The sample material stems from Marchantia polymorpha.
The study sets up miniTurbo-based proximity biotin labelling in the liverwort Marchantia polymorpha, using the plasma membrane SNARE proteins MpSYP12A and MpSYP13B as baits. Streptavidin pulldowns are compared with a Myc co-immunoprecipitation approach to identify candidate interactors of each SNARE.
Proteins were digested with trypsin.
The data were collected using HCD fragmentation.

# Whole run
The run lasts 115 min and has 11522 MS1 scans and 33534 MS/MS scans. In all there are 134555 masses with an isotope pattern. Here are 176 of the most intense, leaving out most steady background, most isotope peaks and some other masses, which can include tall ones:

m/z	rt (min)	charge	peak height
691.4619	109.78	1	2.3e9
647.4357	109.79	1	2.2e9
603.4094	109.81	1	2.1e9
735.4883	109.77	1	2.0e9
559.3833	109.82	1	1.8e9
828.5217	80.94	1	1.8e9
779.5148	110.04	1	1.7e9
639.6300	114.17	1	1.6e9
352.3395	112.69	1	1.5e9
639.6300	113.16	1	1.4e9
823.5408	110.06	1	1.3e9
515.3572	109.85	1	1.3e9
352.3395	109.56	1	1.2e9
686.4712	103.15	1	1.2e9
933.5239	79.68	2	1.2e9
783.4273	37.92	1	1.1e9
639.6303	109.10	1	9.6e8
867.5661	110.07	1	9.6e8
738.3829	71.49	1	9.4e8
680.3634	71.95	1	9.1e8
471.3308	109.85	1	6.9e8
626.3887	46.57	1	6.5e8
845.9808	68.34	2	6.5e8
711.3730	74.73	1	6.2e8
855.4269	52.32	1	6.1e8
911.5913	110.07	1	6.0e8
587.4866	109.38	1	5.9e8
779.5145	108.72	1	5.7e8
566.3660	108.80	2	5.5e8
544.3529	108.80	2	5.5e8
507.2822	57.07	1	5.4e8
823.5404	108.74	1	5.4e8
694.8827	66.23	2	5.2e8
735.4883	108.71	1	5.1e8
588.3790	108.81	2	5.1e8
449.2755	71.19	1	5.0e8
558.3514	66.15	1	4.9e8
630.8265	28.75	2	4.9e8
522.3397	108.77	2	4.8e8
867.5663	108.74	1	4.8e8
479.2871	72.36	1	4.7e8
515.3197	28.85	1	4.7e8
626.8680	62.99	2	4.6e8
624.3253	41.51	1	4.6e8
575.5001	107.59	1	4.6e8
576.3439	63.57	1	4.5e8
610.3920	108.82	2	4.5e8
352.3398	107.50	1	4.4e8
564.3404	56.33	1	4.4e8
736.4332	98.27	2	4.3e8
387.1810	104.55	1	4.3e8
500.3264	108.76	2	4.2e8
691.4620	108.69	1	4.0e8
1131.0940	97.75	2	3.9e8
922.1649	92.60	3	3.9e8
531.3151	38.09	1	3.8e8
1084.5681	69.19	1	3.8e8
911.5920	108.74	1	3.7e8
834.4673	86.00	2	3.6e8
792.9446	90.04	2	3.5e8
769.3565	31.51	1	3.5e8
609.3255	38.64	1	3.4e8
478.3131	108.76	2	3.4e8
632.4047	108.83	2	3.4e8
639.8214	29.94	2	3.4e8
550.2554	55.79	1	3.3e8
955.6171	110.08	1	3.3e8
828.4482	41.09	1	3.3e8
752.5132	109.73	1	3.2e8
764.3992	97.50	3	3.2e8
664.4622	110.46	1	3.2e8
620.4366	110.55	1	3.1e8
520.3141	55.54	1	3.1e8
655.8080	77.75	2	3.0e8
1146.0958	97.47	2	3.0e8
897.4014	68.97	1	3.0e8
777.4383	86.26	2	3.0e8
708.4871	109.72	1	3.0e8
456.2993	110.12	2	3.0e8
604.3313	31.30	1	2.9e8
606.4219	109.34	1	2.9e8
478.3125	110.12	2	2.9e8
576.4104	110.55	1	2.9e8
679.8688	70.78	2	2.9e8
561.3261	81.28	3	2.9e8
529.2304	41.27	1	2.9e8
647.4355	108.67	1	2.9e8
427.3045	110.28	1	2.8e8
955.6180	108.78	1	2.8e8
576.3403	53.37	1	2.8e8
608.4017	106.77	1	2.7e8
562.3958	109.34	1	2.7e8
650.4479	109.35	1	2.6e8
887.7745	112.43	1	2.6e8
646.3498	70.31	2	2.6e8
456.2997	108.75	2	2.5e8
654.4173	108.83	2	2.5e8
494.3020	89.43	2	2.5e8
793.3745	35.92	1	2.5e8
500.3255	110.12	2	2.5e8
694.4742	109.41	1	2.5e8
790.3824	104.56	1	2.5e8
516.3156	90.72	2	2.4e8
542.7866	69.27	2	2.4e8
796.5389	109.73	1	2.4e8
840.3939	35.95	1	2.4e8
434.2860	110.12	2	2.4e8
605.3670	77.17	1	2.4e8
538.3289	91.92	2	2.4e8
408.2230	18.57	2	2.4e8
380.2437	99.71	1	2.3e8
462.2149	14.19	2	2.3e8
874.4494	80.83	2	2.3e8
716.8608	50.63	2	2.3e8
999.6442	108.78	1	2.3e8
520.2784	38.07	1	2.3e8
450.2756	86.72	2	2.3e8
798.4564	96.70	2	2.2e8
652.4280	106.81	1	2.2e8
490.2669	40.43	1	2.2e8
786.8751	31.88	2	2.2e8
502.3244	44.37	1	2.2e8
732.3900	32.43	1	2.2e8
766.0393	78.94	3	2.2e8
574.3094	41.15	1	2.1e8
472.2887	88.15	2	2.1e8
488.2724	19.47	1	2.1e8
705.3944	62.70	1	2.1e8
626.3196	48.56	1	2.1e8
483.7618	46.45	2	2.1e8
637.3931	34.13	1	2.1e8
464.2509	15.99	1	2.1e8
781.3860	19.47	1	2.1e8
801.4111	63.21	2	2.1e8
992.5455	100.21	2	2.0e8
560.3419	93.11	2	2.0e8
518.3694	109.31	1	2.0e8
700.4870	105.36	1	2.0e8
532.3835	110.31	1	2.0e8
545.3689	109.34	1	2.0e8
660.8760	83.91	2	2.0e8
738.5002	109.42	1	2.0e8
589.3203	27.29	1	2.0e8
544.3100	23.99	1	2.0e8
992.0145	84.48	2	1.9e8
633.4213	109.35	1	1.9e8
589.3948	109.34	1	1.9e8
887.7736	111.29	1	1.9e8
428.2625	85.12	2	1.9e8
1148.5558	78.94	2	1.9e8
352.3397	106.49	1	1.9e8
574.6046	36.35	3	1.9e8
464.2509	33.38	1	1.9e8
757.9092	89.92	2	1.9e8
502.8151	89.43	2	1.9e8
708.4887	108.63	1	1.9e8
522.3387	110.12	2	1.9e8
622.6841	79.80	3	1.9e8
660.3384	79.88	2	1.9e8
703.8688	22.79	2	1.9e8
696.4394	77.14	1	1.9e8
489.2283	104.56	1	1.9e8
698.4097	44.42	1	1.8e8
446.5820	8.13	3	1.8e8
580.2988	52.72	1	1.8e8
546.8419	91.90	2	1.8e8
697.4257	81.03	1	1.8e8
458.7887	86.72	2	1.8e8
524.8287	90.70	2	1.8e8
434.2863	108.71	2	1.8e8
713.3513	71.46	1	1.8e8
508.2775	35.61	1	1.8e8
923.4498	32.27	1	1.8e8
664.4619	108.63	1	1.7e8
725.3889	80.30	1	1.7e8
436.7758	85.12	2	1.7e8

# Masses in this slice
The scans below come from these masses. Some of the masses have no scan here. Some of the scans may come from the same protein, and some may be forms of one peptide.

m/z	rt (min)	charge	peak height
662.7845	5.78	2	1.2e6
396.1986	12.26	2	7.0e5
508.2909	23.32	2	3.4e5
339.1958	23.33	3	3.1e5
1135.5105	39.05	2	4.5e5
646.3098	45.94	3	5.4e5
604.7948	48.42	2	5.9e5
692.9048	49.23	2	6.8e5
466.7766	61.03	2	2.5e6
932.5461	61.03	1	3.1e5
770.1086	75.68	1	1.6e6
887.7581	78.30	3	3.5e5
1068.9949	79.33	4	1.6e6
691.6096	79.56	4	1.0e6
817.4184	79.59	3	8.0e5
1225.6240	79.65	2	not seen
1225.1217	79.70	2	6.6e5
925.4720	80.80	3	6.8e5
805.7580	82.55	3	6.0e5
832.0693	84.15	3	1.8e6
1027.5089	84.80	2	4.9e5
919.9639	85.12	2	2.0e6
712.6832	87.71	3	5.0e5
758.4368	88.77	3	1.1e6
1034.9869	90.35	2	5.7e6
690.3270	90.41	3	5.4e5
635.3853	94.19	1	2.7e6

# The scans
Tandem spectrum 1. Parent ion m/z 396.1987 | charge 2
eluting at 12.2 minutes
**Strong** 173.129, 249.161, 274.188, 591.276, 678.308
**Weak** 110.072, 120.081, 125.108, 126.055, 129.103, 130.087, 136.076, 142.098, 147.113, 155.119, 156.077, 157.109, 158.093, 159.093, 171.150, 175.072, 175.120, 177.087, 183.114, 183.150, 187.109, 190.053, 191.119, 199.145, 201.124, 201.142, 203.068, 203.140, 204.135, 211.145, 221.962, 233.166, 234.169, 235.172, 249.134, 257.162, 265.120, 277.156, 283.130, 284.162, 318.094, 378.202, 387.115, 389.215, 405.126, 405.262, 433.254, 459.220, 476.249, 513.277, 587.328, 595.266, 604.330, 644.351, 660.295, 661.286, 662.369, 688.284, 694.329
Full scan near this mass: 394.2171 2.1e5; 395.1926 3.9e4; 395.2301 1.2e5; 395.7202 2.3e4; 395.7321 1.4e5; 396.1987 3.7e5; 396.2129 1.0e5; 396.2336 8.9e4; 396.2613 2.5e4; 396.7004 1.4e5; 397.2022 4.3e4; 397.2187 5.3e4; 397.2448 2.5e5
Fragment matches: 157.109 y1-H2O+; 158.093 y1-NH3+; 173.129 a2+; 175.072 internal-SD-CO; 175.120 y1+; 183.114 b2-H2O+; 201.124 b2+; 203.068 internal-SD; 257.162 y2-NH3+; 274.188 y2+; 318.094 internal-DSD; 389.215 y3+; 405.126 internal-SDSD; 459.220 y4-NH3+; 476.249 y4+; 591.276 y5+; 660.295 y6-H2O+; 661.286 y6-NH3+; 678.308 y6+
Possible identities:
1. ISDSDVR | 98%
Source protein: Protein MULTIPLE CHLOROPLAST DIVISION SITE 1 (AXG93_3242s1170, A0A176WJG0)

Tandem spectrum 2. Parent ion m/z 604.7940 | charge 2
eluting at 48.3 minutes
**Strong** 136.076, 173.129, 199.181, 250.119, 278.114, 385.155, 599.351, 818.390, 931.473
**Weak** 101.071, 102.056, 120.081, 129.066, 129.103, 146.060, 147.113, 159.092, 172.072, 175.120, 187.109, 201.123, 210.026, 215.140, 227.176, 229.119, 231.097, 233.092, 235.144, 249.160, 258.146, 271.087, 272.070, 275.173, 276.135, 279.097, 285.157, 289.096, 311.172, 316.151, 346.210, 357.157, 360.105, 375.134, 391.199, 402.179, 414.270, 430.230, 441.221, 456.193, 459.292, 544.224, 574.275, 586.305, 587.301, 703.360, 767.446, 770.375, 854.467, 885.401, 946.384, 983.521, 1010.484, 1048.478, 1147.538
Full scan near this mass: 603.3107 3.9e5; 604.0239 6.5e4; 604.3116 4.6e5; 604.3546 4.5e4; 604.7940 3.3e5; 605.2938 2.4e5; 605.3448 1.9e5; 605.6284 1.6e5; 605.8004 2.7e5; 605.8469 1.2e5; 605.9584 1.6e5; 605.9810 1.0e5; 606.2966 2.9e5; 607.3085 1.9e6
Fragment matches: 101.071 imm. Q; 102.056 imm. E; 129.103 y1-H2O+; 136.076 imm. Y; 147.113 y1+; 250.119 a2+; 258.146 y2-NH3+; 275.173 y2+; 278.114 b2+; 346.210 y3+; 360.105 internal-DED; 391.199 b3+; 459.292 y4+; 703.360 y6+; 818.390 y7+; 931.473 y8+
Possible identities:
1. NYIDEDLAQK | 99%
Source protein: Protein MULTIPLE CHLOROPLAST DIVISION SITE 1 (AXG93_3242s1170, A0A176WJG0)

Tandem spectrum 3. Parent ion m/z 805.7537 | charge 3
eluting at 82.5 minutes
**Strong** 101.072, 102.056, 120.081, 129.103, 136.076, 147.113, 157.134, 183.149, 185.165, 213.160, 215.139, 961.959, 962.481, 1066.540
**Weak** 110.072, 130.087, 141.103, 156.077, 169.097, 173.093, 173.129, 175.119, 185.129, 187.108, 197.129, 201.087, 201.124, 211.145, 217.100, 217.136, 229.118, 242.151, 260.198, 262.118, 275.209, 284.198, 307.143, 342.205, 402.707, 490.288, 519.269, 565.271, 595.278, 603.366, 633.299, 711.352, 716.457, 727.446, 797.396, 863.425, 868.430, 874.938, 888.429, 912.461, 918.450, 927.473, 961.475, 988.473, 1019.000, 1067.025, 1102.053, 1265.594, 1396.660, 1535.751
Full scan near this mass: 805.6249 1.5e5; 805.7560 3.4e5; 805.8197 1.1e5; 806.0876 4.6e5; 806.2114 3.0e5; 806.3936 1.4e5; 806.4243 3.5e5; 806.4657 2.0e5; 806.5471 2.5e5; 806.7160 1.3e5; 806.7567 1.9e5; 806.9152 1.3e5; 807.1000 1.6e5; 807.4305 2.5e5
Fragment matches: 102.056 imm. E; 129.103 y1-H2O+; 130.087 y1-NH3+; 147.113 y1+; 185.165 a2+; 213.160 b2+; 275.209 y2+; 284.198 b3+; 961.475 y18++; 1066.540 y20++; 1102.053 y21++; 1535.751 y14+
Possible identities:
1. LVAPISVAEEAAEDDSSEITIKK | 90%
Source protein: C3H1-type domain-containing protein (AXG93_1278s1110, A0A176WS34)

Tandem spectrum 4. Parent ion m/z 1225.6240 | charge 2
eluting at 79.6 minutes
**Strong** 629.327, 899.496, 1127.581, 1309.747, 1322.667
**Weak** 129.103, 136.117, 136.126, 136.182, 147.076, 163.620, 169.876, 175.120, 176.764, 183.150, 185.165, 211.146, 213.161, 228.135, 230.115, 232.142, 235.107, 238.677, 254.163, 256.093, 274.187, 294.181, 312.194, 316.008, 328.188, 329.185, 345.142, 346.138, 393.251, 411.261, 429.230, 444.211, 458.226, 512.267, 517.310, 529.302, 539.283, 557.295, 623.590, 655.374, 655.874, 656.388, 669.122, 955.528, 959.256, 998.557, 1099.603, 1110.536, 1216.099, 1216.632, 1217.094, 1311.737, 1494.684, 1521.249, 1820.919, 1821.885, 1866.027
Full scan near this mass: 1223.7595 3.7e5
Fragment matches: 175.120 y1+; 254.163 b2+; 274.187 y2+; 294.181 internal-PVP; 629.327 y5+; 955.528 b8+; 1110.536 b10-NH3+; 1127.581 b10+; 1216.099 precursor-H2O++; 1216.632 precursor-NH3++; 1322.667 y12+; 1494.684 y14+; 1820.919 b17+
Possible identities:
1. RPIVFLNDGDPVPEGVDPEEVR as its M+1 isotope | 90%
Source protein: Protein MULTIPLE CHLOROPLAST DIVISION SITE 1 (AXG93_3242s1170, A0A176WJG0)

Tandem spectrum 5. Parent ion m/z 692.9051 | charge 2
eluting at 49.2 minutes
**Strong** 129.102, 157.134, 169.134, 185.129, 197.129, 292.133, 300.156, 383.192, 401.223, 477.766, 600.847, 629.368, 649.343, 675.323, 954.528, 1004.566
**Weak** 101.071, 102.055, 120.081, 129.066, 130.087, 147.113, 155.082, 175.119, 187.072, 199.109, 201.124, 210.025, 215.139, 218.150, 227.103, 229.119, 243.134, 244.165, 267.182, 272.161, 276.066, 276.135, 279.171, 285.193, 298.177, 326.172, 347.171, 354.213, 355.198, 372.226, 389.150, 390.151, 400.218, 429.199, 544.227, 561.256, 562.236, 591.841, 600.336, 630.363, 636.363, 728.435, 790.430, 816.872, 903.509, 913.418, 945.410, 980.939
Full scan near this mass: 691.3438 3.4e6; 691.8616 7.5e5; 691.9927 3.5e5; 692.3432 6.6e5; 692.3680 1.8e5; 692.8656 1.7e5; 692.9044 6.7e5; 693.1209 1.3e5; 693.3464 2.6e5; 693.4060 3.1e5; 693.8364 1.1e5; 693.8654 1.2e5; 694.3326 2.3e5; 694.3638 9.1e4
Fragment matches: 102.055 imm. E; 129.102 y1-H2O+; 130.087 y1-NH3+; 147.113 y1+; 157.134 a2+; 185.129 b2+; 201.124 y2-NH3+; 218.150 y2+; 298.177 internal-PVT; 591.841 y11-H2O++; 600.847 y11++; 636.363 y12++; 790.430 y7+; 903.509 y8+; 1004.566 y9+
Possible identities:
1. LAPVTLTDEKVAK | 99%
Source protein: Protein MULTIPLE CHLOROPLAST DIVISION SITE 1 (AXG93_3242s1170, A0A176WJG0)

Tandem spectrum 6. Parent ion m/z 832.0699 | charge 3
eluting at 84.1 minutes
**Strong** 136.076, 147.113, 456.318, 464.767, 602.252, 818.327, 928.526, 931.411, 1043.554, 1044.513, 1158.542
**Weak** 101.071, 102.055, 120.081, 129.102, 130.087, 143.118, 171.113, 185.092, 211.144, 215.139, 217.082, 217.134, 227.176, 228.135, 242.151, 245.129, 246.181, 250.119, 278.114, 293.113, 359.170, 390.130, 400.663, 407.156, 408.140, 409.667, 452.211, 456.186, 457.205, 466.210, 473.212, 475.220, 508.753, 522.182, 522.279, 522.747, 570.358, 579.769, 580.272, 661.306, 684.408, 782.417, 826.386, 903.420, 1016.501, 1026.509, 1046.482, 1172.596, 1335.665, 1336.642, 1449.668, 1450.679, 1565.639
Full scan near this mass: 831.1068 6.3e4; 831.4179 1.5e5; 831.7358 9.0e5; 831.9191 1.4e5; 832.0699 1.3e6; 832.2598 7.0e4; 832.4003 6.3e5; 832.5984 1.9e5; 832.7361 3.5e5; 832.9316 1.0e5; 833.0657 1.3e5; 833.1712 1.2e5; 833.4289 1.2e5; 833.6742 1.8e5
Fragment matches: 102.055 imm. E; 120.081 imm. F; 129.102 y1-H2O+; 130.087 y1-NH3+; 136.076 imm. Y; 147.113 y1+; 211.144 internal-PL; 217.082 internal-SE; 217.134 internal-PF-CO; 227.176 internal-LL; 228.135 internal-LN; 245.129 internal-PF; 246.181 y2+; 250.119 internal-NY-CO; 278.114 internal-NY; 293.113 b6-NH3++; 359.170 b3+; 390.130 internal-YED-H2O; 400.663 b8-H2O++; 407.156 internal-NYE; 408.140 internal-YED; 409.667 b8++; 456.318 y4+; 457.205 b9-H2O++; 464.767 y8++; 466.210 b9++; 473.212 internal-PFNN; 522.182 internal-NYED; 522.279 y9++; 522.747 b10++; 570.358 y5+; 579.769 b11++; 580.272 b11++ 13C; 602.252 b6+; 661.306 b12++; 684.408 y6+; 818.327 b8+; 903.420 a9+; 928.526 y8+; 931.411 b9+; 1043.554 y9+; 1158.542 b11+; 1172.596 y10+; 1335.665 y11+
Possible identities:
1. SDRGADSELLNYEDPFNNPLVK as its M+1 isotope | 99%
Source protein: Protein MULTIPLE CHLOROPLAST DIVISION SITE 1 (AXG93_3242s1170, A0A176WJG0)

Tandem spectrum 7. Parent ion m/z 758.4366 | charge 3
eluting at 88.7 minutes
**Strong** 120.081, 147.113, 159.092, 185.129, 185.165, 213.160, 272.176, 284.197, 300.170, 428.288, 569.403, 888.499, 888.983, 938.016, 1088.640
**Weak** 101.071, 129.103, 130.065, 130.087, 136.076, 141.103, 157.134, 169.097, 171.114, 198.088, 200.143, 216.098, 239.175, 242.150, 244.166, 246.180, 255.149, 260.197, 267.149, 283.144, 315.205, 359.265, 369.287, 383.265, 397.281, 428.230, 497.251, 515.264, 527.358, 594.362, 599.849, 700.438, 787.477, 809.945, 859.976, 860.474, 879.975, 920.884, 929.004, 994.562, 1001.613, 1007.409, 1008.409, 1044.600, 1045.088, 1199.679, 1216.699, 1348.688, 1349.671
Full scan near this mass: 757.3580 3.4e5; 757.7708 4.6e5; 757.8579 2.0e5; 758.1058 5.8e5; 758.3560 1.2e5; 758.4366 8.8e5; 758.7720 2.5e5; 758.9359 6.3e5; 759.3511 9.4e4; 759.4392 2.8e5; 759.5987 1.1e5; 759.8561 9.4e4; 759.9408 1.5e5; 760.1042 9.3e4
Fragment matches: 129.103 y1-H2O+; 130.087 y1-NH3+; 136.076 imm. Y; 147.113 y1+; 157.134 a2+; 185.129 b2+; 260.197 y2+; 284.197 b3+; 369.287 a4+; 383.265 internal-AVIV; 397.281 b4+; 428.288 y4+; 527.358 y5+; 594.362 y10++; 859.976 y15++; 860.474 y15++ 13C; 879.975 y16-NH3++; 929.004 y17-H2O++; 938.016 y17++; 994.562 y18++; 1088.640 y9+
Possible identities:
1. IAVIVGTVTDDVRLYEVPALK as its M+2 isotope | 99%
Source protein: Large ribosomal subunit protein uL15/eL18 domain-containing protein (AXG93_2782s1060, A0A176WTB9)

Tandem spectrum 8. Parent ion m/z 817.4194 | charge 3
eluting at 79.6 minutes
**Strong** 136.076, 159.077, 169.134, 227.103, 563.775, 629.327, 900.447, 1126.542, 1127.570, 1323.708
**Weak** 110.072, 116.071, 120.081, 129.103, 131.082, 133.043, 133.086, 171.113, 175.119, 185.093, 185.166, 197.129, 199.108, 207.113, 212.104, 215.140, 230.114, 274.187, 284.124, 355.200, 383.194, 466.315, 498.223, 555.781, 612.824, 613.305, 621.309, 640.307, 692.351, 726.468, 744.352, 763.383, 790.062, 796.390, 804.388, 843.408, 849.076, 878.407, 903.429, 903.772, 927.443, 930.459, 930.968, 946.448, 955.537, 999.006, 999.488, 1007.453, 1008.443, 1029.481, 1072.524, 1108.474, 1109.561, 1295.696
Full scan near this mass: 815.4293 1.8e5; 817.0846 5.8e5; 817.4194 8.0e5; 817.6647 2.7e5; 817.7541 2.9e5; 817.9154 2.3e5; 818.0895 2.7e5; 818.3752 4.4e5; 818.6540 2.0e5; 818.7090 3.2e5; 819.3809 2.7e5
Fragment matches: 120.081 imm. F; 169.134 internal-PV-CO; 175.119 y1+; 197.129 internal-PV; 199.108 internal-PE-CO; 227.103 internal-PE; 274.187 y2+; 284.124 internal-PEG; 383.194 internal-VPEG; 466.315 b4+; 498.223 internal-PEGVD; 555.781 b10-NH3++; 563.775 y10++; 612.824 b11++; 613.305 y11++; 629.327 y5+; 726.468 b6+; 744.352 y6+; 900.447 y8+; 955.537 b8+; 1029.481 y9+; 1126.542 y10+; 1323.708 b12+
Possible identities:
1. RPIVFLNDGDPVPEGVDPEEVR as its M+1 isotope | 99%
Source protein: Protein MULTIPLE CHLOROPLAST DIVISION SITE 1 (AXG93_3242s1170, A0A176WJG0)

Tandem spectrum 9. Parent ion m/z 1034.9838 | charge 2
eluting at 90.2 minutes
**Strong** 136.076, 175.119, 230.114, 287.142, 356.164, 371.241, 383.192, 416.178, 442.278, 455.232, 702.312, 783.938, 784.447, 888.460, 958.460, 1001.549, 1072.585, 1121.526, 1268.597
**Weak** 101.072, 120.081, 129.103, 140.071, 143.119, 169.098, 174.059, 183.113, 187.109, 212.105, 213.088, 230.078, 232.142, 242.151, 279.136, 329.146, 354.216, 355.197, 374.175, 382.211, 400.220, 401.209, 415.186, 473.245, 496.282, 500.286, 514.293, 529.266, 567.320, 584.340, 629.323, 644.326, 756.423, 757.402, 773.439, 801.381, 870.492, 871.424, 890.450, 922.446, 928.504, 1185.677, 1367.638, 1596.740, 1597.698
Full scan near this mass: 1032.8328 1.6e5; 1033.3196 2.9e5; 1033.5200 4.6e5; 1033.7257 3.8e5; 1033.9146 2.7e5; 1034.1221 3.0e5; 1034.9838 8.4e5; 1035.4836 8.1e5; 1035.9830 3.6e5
Fragment matches: 101.072 imm. Q; 120.081 imm. F; 136.076 imm. Y; 169.098 internal-SV-H2O; 174.059 b1+; 175.119 y1+; 187.109 internal-SV; 230.078 internal-ND; 287.142 b2+; 329.146 internal-VND; 354.216 y3-NH3+; 356.164 b3-H2O+; 371.241 y3+; 374.175 b3+; 416.178 internal-SVND; 455.232 b4-H2O+; 473.245 b4+; 500.286 y4+; 629.323 y5+; 702.312 b6+; 801.381 b7+; 871.424 y7+; 958.460 y8+; 1121.526 y9+; 1268.597 y10+; 1596.740 y13+
Possible identities:
1. [Acetyl]-MLSVNDVFYSNQEEPVR | 99%
Source protein: HMA domain-containing protein (AXG93_3960s1490, A0A176VH26)

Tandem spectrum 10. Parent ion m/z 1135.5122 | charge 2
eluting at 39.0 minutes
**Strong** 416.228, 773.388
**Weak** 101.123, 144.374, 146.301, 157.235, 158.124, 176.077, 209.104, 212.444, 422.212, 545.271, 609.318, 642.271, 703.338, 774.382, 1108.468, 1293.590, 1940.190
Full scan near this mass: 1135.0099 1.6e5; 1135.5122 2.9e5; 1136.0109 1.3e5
Fragment matches: 416.228 y4+; 545.271 y5+; 703.338 y7+; 1293.590 y14+
Possible identities:
1. TGGSSSSINGQGQGGGSFSAEPGSR as its M+1 isotope | 60%
2. none of these | 40%
Source protein: Protein MULTIPLE CHLOROPLAST DIVISION SITE 1 (AXG93_3242s1170, A0A176WJG0), if the peptide is right

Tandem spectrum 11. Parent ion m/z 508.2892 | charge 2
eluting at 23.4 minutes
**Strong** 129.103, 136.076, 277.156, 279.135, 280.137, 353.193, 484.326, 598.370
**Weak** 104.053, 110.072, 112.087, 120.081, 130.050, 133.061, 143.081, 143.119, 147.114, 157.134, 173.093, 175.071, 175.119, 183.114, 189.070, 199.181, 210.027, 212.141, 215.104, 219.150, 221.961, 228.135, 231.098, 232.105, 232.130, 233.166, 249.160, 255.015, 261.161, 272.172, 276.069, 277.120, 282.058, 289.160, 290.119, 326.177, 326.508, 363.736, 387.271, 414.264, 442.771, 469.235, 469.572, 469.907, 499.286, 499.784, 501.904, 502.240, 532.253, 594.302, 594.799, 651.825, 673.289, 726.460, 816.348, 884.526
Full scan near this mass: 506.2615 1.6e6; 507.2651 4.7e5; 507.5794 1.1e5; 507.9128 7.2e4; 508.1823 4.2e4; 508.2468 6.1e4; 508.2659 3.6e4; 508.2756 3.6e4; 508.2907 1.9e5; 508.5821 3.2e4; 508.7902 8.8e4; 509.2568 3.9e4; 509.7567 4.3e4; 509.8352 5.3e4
Fragment matches: 104.053 imm. M; 112.087 imm. R-NH3; 175.119 y1+; 189.070 b2+; 290.119 b3+; 363.736 y6++; 387.271 y3+; 414.264 y7++; 442.771 y8++; 484.326 y4+; 499.286 precursor-H2O++; 499.784 precursor-NH3++; 532.253 b5+; 598.370 y5+; 726.460 y6+; 884.526 y8+
Possible identities:
1. MGTKNPIVR | 99%
Source protein: Protein MULTIPLE CHLOROPLAST DIVISION SITE 1 (AXG93_3242s1170, A0A176WJG0)

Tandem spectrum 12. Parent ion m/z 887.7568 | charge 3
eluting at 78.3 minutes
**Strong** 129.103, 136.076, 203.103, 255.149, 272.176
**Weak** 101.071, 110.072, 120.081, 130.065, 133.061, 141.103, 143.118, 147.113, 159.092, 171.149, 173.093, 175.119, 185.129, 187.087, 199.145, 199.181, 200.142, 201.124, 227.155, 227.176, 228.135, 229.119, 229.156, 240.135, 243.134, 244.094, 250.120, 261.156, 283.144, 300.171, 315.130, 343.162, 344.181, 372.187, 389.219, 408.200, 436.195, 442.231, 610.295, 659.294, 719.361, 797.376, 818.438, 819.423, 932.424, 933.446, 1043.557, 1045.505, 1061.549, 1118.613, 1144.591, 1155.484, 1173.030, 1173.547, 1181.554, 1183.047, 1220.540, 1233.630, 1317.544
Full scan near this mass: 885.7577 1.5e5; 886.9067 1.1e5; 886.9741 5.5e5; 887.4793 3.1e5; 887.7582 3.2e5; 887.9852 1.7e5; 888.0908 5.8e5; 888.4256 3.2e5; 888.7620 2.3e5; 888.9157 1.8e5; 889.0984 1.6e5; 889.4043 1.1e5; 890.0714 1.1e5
Fragment matches: 101.071 imm. Q; 110.072 imm. H; 120.081 imm. F; 133.061 y1+; 136.076 imm. Y; 159.092 imm. W; 261.156 y2+; 272.176 a2+; 300.171 b2+; 372.187 y3-NH3+; 389.219 y3+; 408.200 b7-NH3++; 436.195 internal-PSNH; 797.376 y14-H2O++; 1173.030 y21-NH3++; 1181.554 y21++
Possible identities:
1. WIPSNHPFATTSNYIDEDLAQKN | 90%
Source protein: Protein MULTIPLE CHLOROPLAST DIVISION SITE 1 (AXG93_3242s1170, A0A176WJG0)

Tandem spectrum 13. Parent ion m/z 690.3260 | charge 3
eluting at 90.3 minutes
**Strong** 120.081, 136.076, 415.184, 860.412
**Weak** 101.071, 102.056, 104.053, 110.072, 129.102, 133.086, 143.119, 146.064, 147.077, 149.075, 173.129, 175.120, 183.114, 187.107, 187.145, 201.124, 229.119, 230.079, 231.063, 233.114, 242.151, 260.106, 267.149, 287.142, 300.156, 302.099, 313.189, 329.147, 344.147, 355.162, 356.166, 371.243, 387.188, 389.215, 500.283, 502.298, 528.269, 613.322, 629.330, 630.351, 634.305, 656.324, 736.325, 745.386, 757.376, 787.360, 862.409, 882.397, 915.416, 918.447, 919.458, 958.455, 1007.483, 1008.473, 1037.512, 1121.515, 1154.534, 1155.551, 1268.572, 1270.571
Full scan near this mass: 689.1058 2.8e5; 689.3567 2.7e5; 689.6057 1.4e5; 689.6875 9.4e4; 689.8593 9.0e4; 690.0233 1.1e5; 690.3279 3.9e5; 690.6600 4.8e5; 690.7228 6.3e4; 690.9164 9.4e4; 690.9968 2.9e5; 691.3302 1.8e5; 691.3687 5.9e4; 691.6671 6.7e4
Same neutral mass as scan 9, in a different charge state and at about the same time. Recurring here: that scan's b2+, y1+, y3+, y4+, y5+, y8+, y9+ and y10+.
Fragment matches: 101.071 imm. Q; 102.056 imm. E; 104.053 imm. M; 120.081 imm. F; 136.076 imm. Y; 146.064 a1+; 175.120 y1+; 287.142 b2+; 329.147 internal-VND; 356.166 b3-H2O+; 371.243 y3+; 500.283 y4+; 629.330 y5+; 757.376 y6+; 958.455 y8+; 1121.515 y9+; 1268.572 y10+
Possible identities:
1. [Acetyl]-MLSVNDVFYSNQEEPVR | 99%
Source protein: HMA domain-containing protein (AXG93_3960s1490, A0A176VH26)

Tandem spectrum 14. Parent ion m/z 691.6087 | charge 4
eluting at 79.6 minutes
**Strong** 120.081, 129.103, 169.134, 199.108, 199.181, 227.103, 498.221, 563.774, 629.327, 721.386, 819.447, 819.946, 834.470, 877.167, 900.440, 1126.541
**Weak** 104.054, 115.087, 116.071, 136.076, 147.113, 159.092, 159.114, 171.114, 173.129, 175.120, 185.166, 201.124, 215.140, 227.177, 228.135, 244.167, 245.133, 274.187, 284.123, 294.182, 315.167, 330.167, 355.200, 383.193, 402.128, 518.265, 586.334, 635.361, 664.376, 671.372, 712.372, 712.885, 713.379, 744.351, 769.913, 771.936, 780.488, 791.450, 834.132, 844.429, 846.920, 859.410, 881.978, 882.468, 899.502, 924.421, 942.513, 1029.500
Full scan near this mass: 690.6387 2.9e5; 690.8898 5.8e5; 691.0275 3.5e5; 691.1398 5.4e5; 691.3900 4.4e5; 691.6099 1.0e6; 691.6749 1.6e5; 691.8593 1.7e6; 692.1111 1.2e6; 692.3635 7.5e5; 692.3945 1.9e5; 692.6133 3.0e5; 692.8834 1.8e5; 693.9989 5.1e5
Fragment matches: 120.081 imm. F; 159.092 imm. W; 175.120 y1+; 199.108 internal-PE-CO; 227.103 internal-PE; 228.135 internal-LN; 274.187 y2+; 284.123 internal-PEG; 294.182 internal-PVP; 315.167 y5++; 383.193 internal-VPEG; 402.128 internal-NDGD; 498.221 internal-PEGVD; 563.774 y10++; 629.327 y5+; 635.361 b10++; 712.372 b19+++; 721.386 b12++; 744.351 y6+; 769.913 b13++; 780.488 b6+; 819.447 b14++; 819.946 b14++ 13C; 900.440 y8+; 1126.541 y10+
Possible identities:
1. WKRPIVFLNDGDPVPEGVDPEEVR | 90%
Source protein: Protein MULTIPLE CHLOROPLAST DIVISION SITE 1 (AXG93_3242s1170, A0A176WJG0)

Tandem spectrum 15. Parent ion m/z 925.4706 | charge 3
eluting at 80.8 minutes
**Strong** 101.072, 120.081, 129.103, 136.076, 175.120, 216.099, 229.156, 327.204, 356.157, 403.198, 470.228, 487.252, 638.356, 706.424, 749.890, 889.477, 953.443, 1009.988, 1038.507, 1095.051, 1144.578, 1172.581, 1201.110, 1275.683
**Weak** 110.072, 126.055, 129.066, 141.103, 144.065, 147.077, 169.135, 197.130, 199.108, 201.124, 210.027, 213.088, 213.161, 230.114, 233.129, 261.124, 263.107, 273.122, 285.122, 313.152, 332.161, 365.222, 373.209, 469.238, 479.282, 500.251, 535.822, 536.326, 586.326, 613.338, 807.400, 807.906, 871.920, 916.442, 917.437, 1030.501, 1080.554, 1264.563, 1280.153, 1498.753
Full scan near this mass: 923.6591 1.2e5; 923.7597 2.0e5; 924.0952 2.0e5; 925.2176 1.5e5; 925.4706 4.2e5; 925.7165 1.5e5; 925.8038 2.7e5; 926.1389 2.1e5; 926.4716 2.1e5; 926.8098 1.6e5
Fragment matches: 136.076 imm. Y; 175.120 y1+; 199.108 internal-PT; 213.088 internal-DP; 213.161 internal-LV; 216.099 b2+; 273.122 internal-NSA; 285.122 b3-H2O+; 327.204 internal-PTK; 356.157 b4-H2O+; 365.222 y6++; 469.238 b5-H2O+; 470.228 b5-NH3+; 487.252 b5+; 586.326 b6+; 749.890 y13++; 807.400 y14++; 807.906 y14++ 13C; 871.920 y15++; 953.443 y16++; 1009.988 y17++; 1038.507 y18++; 1095.051 y19++; 1144.578 y20++; 1172.581 y10+; 1201.110 y21++; 1280.153 y23++; 1498.753 y13+
Possible identities:
1. TNSALVIGLYEDPTKPGEC[Carbamidomethyl]NIVVER | 99%
Source protein: Profilin (AXG93_2015s1300, A0A176W451)

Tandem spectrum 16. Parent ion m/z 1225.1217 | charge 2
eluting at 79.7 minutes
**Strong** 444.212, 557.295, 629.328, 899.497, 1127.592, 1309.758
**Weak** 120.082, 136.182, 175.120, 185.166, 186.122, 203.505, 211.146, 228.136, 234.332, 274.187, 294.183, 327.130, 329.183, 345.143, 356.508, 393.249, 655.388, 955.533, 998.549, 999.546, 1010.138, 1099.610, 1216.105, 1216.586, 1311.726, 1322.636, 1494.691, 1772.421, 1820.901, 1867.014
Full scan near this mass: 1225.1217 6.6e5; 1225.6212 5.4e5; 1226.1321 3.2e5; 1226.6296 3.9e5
Compared with scan 14, this peptide measures about 314.18 Da lighter. The peaks in common include that scan's y1+, y2+ and y5+.
Fragment matches: 120.082 imm. F; 175.120 y1+; 274.187 y2+; 294.183 internal-PVP; 629.328 y5+; 955.533 b8+; 1127.592 b10+; 1216.105 precursor-H2O++; 1216.586 precursor-NH3++; 1322.636 y12+; 1494.691 y14+; 1820.901 b17+
Possible identities:
1. RPIVFLNDGDPVPEGVDPEEVR | 60%
2. none of these | 40%
Source protein: Protein MULTIPLE CHLOROPLAST DIVISION SITE 1 (AXG93_3242s1170, A0A176WJG0), if the peptide is right

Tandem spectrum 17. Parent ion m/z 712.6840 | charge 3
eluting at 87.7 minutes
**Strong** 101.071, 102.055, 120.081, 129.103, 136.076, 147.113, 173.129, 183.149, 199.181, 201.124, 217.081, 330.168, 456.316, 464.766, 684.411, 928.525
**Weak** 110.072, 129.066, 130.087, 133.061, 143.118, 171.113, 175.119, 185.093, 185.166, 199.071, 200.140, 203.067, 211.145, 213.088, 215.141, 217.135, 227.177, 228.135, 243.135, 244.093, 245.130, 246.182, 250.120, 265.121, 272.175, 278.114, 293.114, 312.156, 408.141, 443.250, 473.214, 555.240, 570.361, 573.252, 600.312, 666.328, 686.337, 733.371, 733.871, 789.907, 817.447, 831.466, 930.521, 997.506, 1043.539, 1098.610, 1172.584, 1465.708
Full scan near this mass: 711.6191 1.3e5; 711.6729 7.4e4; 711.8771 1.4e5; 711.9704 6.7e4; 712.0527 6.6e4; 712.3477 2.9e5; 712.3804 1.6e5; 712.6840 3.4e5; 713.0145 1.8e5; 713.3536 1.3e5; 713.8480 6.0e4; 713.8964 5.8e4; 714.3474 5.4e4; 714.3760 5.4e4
Fragment matches: 101.071 a2+; 102.055 imm. E; 120.081 imm. F; 129.066 b2+; 129.103 y1-H2O+; 130.087 y1-NH3+; 136.076 imm. Y; 147.113 y1+; 183.149 internal-PL-CO; 185.093 internal-DP-CO; 199.071 internal-SE-H2O; 199.181 internal-LL-CO; 200.140 internal-LN-CO; 203.067 internal-DS; 211.145 internal-PL; 213.088 internal-DP; 215.141 internal-EL-CO; 217.081 internal-SE; 217.135 internal-PF-CO; 227.177 internal-LL; 228.135 internal-LN; 243.135 internal-EL; 244.093 b3+; 245.130 internal-PF; 246.182 y2+; 250.120 internal-NY-CO; 265.121 internal-YE-CO; 278.114 internal-NY; 293.114 internal-YE; 312.156 internal-SEL-H2O; 330.168 internal-SEL; 408.141 internal-YED; 443.250 internal-SELL; 456.316 y4+; 464.766 y8++; 473.214 internal-PFNN; 555.240 b6-H2O+; 570.361 y5+; 573.252 b6+; 684.411 y6+; 686.337 b7+; 831.466 y7+; 928.525 y8+; 1043.539 y9+; 1172.584 y10+
Possible identities:
1. GADSELLNYEDPFNNPLVK as its M+1 isotope | 99%
Source protein: Protein MULTIPLE CHLOROPLAST DIVISION SITE 1 (AXG93_3242s1170, A0A176WJG0)

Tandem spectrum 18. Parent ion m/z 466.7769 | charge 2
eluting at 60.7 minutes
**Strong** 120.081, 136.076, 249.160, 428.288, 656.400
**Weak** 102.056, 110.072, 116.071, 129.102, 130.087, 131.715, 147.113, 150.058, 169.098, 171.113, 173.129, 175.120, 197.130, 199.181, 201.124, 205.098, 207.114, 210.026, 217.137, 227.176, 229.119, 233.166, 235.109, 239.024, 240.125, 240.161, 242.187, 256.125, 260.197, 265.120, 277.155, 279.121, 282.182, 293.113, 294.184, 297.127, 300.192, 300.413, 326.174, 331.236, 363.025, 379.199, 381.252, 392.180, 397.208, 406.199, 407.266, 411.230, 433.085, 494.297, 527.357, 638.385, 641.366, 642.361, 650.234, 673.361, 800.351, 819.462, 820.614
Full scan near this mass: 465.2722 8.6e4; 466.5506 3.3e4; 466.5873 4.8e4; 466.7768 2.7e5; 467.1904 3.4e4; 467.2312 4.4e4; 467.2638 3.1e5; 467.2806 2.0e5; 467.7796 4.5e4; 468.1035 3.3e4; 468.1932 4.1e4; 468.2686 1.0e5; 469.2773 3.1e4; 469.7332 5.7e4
Fragment matches: 102.056 imm. E; 129.102 y1-H2O+; 130.087 y1-NH3+; 136.076 imm. Y; 147.113 y1+; 169.098 internal-PA; 197.130 internal-VP; 201.124 internal-EV-CO; 229.119 internal-EV; 242.187 y2-H2O+; 249.160 a2+; 260.197 y2+; 265.120 internal-YE-CO; 277.155 b2+; 282.182 internal-PAL; 293.113 internal-YE; 326.174 internal-EVP; 331.236 y3+; 381.252 internal-VPAL; 392.180 internal-YEV; 397.208 internal-EVPA; 406.199 b3+; 428.288 y4+; 527.357 y5+; 638.385 y6-H2O+; 656.400 y6+; 673.361 b6+; 819.462 y7+
Possible identities:
1. LYEVPALK | 99%
Source protein: Large ribosomal subunit protein uL15/eL18 domain-containing protein (AXG93_2782s1060, A0A176WTB9)

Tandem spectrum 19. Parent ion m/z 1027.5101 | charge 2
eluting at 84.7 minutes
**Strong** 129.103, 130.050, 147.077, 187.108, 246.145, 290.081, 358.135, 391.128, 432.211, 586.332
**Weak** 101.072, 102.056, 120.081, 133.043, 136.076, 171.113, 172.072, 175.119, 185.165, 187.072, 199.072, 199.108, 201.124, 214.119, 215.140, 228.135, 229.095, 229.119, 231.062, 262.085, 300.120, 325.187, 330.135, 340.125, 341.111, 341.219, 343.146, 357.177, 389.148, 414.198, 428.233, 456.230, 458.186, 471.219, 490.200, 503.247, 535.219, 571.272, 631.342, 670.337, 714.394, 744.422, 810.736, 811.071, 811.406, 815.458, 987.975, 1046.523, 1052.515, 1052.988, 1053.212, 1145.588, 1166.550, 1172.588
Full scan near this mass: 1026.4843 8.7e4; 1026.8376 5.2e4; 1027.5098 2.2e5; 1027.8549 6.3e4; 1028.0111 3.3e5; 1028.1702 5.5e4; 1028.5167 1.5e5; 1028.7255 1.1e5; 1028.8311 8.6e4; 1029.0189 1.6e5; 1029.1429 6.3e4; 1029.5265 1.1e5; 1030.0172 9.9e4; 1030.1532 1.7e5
Fragment matches: 102.056 imm. E; 120.081 imm. F; 136.076 imm. Y; 172.072 b2+; 229.095 b3+; 340.125 b4-H2O+; 341.111 b4-NH3+; 357.177 internal-GGEI; 358.135 b4+; 414.198 y5-H2O+; 432.211 y5+; 471.219 b5+; 503.247 y6+; 631.342 y7+; 744.422 y8+; 815.458 y9+
Possible identities:
1. NGGEIYTFDELALKAPTGTG | 90%
Source protein: Large ribosomal subunit protein uL15/eL18 domain-containing protein (AXG93_2782s1060, A0A176WTB9)

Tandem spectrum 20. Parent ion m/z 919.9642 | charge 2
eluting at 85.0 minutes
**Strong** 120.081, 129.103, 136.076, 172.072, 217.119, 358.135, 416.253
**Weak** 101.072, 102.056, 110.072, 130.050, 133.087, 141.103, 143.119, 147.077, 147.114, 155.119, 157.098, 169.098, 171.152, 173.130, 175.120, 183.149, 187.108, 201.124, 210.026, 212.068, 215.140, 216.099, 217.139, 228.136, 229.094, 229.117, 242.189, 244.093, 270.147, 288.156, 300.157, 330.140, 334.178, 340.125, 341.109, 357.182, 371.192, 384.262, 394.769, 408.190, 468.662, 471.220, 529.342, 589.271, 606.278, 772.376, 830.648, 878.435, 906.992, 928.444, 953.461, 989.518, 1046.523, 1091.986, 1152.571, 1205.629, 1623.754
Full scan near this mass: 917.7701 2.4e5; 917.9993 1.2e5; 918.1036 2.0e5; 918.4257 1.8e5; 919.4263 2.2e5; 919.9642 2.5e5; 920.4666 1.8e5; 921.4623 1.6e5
Against scan 19, this peptide measures about 215.09 Da lighter. Recurring here: that scan's b2+, b3+, b4+ and b5+. Shifted by that mass: scan 19's y5+ to 217.119 (y2+ here), y6+ to 288.156 (y3+ here), y7+ to 416.253 (y4+ here), y8+ to 529.342 (y5+ here).
Fragment matches: 102.056 y1-H2O+; 120.081 imm. F; 136.076 imm. Y; 141.103 internal-AP-CO; 169.098 internal-AP; 172.072 b2+; 212.068 b3-NH3+; 217.119 y2+; 229.094 b3+; 242.189 internal-LK; 244.093 internal-GGE; 270.147 y3-H2O+; 288.156 y3+; 300.157 internal-GEI; 330.140 a4+; 340.125 b4-H2O+; 341.109 b4-NH3+; 358.135 b4+; 384.262 internal-ALKA; 416.253 y4+; 471.220 b5+; 529.342 y5+
Possible identities:
1. NGGEIYTFDELALKAPT | 99%
Source protein: Large ribosomal subunit protein uL15/eL18 domain-containing protein (AXG93_2782s1060, A0A176WTB9)

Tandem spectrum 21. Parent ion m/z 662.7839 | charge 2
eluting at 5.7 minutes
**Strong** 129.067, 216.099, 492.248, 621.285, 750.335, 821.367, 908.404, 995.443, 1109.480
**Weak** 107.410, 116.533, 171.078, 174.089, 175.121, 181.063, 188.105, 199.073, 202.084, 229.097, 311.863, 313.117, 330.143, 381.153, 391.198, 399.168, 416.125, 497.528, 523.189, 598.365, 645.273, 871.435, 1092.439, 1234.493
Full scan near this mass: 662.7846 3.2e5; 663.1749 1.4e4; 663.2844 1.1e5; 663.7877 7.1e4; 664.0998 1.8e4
Fragment matches: 174.089 internal-NS-CO; 175.121 y1+; 188.105 a2+; 199.073 b2-NH3+; 202.084 internal-NS; 216.099 b2+; 229.097 internal-NN; 313.117 b3-NH3+; 330.143 b3+; 391.198 y3+; 399.168 b4-H2O+; 492.248 y4+; 621.285 y5+; 750.335 y6+; 821.367 y7+; 908.404 y8+; 995.443 y9+; 1092.439 y10-NH3+; 1109.480 y10+
Possible identities:
1. TNNSSAEETSER | 99%
Source protein: Protein MULTIPLE CHLOROPLAST DIVISION SITE 1 (AXG93_3242s1170, A0A176WJG0)

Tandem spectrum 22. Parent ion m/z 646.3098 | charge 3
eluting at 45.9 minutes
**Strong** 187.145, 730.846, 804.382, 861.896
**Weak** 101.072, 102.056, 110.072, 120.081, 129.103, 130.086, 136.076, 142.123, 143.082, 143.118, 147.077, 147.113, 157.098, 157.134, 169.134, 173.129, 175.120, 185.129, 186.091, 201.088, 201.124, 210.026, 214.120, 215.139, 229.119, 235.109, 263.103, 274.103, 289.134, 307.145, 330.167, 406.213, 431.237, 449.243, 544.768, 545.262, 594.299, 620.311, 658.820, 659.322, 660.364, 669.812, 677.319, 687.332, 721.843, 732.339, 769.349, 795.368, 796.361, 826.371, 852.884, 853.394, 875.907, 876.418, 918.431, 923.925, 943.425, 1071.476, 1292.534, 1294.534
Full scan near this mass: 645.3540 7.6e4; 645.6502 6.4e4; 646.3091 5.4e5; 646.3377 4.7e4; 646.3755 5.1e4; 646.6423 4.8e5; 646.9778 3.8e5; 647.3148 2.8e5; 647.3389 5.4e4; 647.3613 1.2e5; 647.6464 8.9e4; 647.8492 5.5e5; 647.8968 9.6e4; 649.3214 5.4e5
Fragment matches: 101.072 imm. Q; 102.056 imm. E; 120.081 imm. F; 175.120 y1+; 187.145 a2+; 201.124 internal-ID-CO; 215.139 b2+; 229.119 internal-ID; 235.109 internal-FS; 263.103 internal-DF; 274.103 internal-SGE; 330.167 b3+; 431.237 y3+; 544.768 y10++; 594.299 y11++; 658.820 y12++; 659.322 y12++ 13C; 687.332 y13++; 721.843 y14-H2O++; 730.846 y14++; 795.368 y15-H2O++; 804.382 y15++; 852.884 y16-H2O++; 861.896 y16++; 918.431 y17++
Possible identities:
1. TIDFSGEVQGSGGRDQQR | 99%
Source protein: Protein MULTIPLE CHLOROPLAST DIVISION SITE 1 (AXG93_3242s1170, A0A176WJG0)

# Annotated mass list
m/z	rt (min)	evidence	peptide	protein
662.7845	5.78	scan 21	TNNSSAEETSER	Protein MULTIPLE CHLOROPLAST DIVISION SITE 1 (A0A176WJG0)
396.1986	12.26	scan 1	ISDSDVR	Protein MULTIPLE CHLOROPLAST DIVISION SITE 1 (A0A176WJG0)
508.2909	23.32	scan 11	MGTKNPIVR	Protein MULTIPLE CHLOROPLAST DIVISION SITE 1 (A0A176WJG0)
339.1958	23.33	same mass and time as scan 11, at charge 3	MGTKNPIVR	Protein MULTIPLE CHLOROPLAST DIVISION SITE 1 (A0A176WJG0)
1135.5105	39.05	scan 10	TGGSSSSINGQGQGGGSFSAEPGSR as its M+1 isotope (uncertain)	Protein MULTIPLE CHLOROPLAST DIVISION SITE 1 (A0A176WJG0), if the peptide is right
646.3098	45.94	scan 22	TIDFSGEVQGSGGRDQQR	Protein MULTIPLE CHLOROPLAST DIVISION SITE 1 (A0A176WJG0)
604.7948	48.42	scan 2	NYIDEDLAQK	Protein MULTIPLE CHLOROPLAST DIVISION SITE 1 (A0A176WJG0)
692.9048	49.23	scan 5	LAPVTLTDEKVAK	Protein MULTIPLE CHLOROPLAST DIVISION SITE 1 (A0A176WJG0)
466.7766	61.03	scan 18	LYEVPALK	Large ribosomal subunit protein uL15/eL18 domain-containing protein (A0A176WTB9)
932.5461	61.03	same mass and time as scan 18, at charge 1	LYEVPALK	Large ribosomal subunit protein uL15/eL18 domain-containing protein (A0A176WTB9)
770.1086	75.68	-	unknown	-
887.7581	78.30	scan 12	WIPSNHPFATTSNYIDEDLAQKN	Protein MULTIPLE CHLOROPLAST DIVISION SITE 1 (A0A176WJG0)
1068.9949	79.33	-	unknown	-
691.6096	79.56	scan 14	WKRPIVFLNDGDPVPEGVDPEEVR	Protein MULTIPLE CHLOROPLAST DIVISION SITE 1 (A0A176WJG0)
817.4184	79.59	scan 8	RPIVFLNDGDPVPEGVDPEEVR as its M+1 isotope	Protein MULTIPLE CHLOROPLAST DIVISION SITE 1 (A0A176WJG0)
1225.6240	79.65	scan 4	RPIVFLNDGDPVPEGVDPEEVR as its M+1 isotope	Protein MULTIPLE CHLOROPLAST DIVISION SITE 1 (A0A176WJG0)
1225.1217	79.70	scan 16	RPIVFLNDGDPVPEGVDPEEVR (uncertain)	Protein MULTIPLE CHLOROPLAST DIVISION SITE 1 (A0A176WJG0), if the peptide is right
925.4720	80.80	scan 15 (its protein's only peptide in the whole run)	TNSALVIGLYEDPTKPGEC[Carbamidomethyl]NIVVER	Profilin (A0A176W451) (rests on one peptide)
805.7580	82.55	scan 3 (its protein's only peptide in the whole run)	LVAPISVAEEAAEDDSSEITIKK	C3H1-type domain-containing protein (A0A176WS34) (rests on one peptide)
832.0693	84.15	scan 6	SDRGADSELLNYEDPFNNPLVK as its M+1 isotope	Protein MULTIPLE CHLOROPLAST DIVISION SITE 1 (A0A176WJG0)
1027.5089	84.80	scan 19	NGGEIYTFDELALKAPTGTG	Large ribosomal subunit protein uL15/eL18 domain-containing protein (A0A176WTB9)
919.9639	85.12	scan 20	NGGEIYTFDELALKAPT	Large ribosomal subunit protein uL15/eL18 domain-containing protein (A0A176WTB9)
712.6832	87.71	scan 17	GADSELLNYEDPFNNPLVK as its M+1 isotope	Protein MULTIPLE CHLOROPLAST DIVISION SITE 1 (A0A176WJG0)
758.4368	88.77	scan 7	IAVIVGTVTDDVRLYEVPALK as its M+2 isotope	Large ribosomal subunit protein uL15/eL18 domain-containing protein (A0A176WTB9)
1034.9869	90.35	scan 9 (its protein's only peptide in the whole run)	[Acetyl]-MLSVNDVFYSNQEEPVR	HMA domain-containing protein (A0A176VH26) (rests on one peptide)
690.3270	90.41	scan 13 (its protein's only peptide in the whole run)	[Acetyl]-MLSVNDVFYSNQEEPVR	HMA domain-containing protein (A0A176VH26) (rests on one peptide)
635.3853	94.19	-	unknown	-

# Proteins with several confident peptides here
- Scans 1, 2, 4, 5, 6, 8, 11, 12, 14, 17, 21 and 22: 11 peptides of Protein MULTIPLE CHLOROPLAST DIVISION SITE 1 (AXG93_3242s1170, A0A176WJG0). These scans cover residues 130-136, 223-253, 261-273, 284-330, 377-388 and 437-454 of its 462 residues. Scans 10 and 16 may belong here too.
- Scans 7, 18, 19 and 20: 4 peptides of Large ribosomal subunit protein uL15/eL18 domain-containing protein (AXG93_2782s1060, A0A176WTB9). These scans cover residues 107-127 and 144-163 of its 216 residues.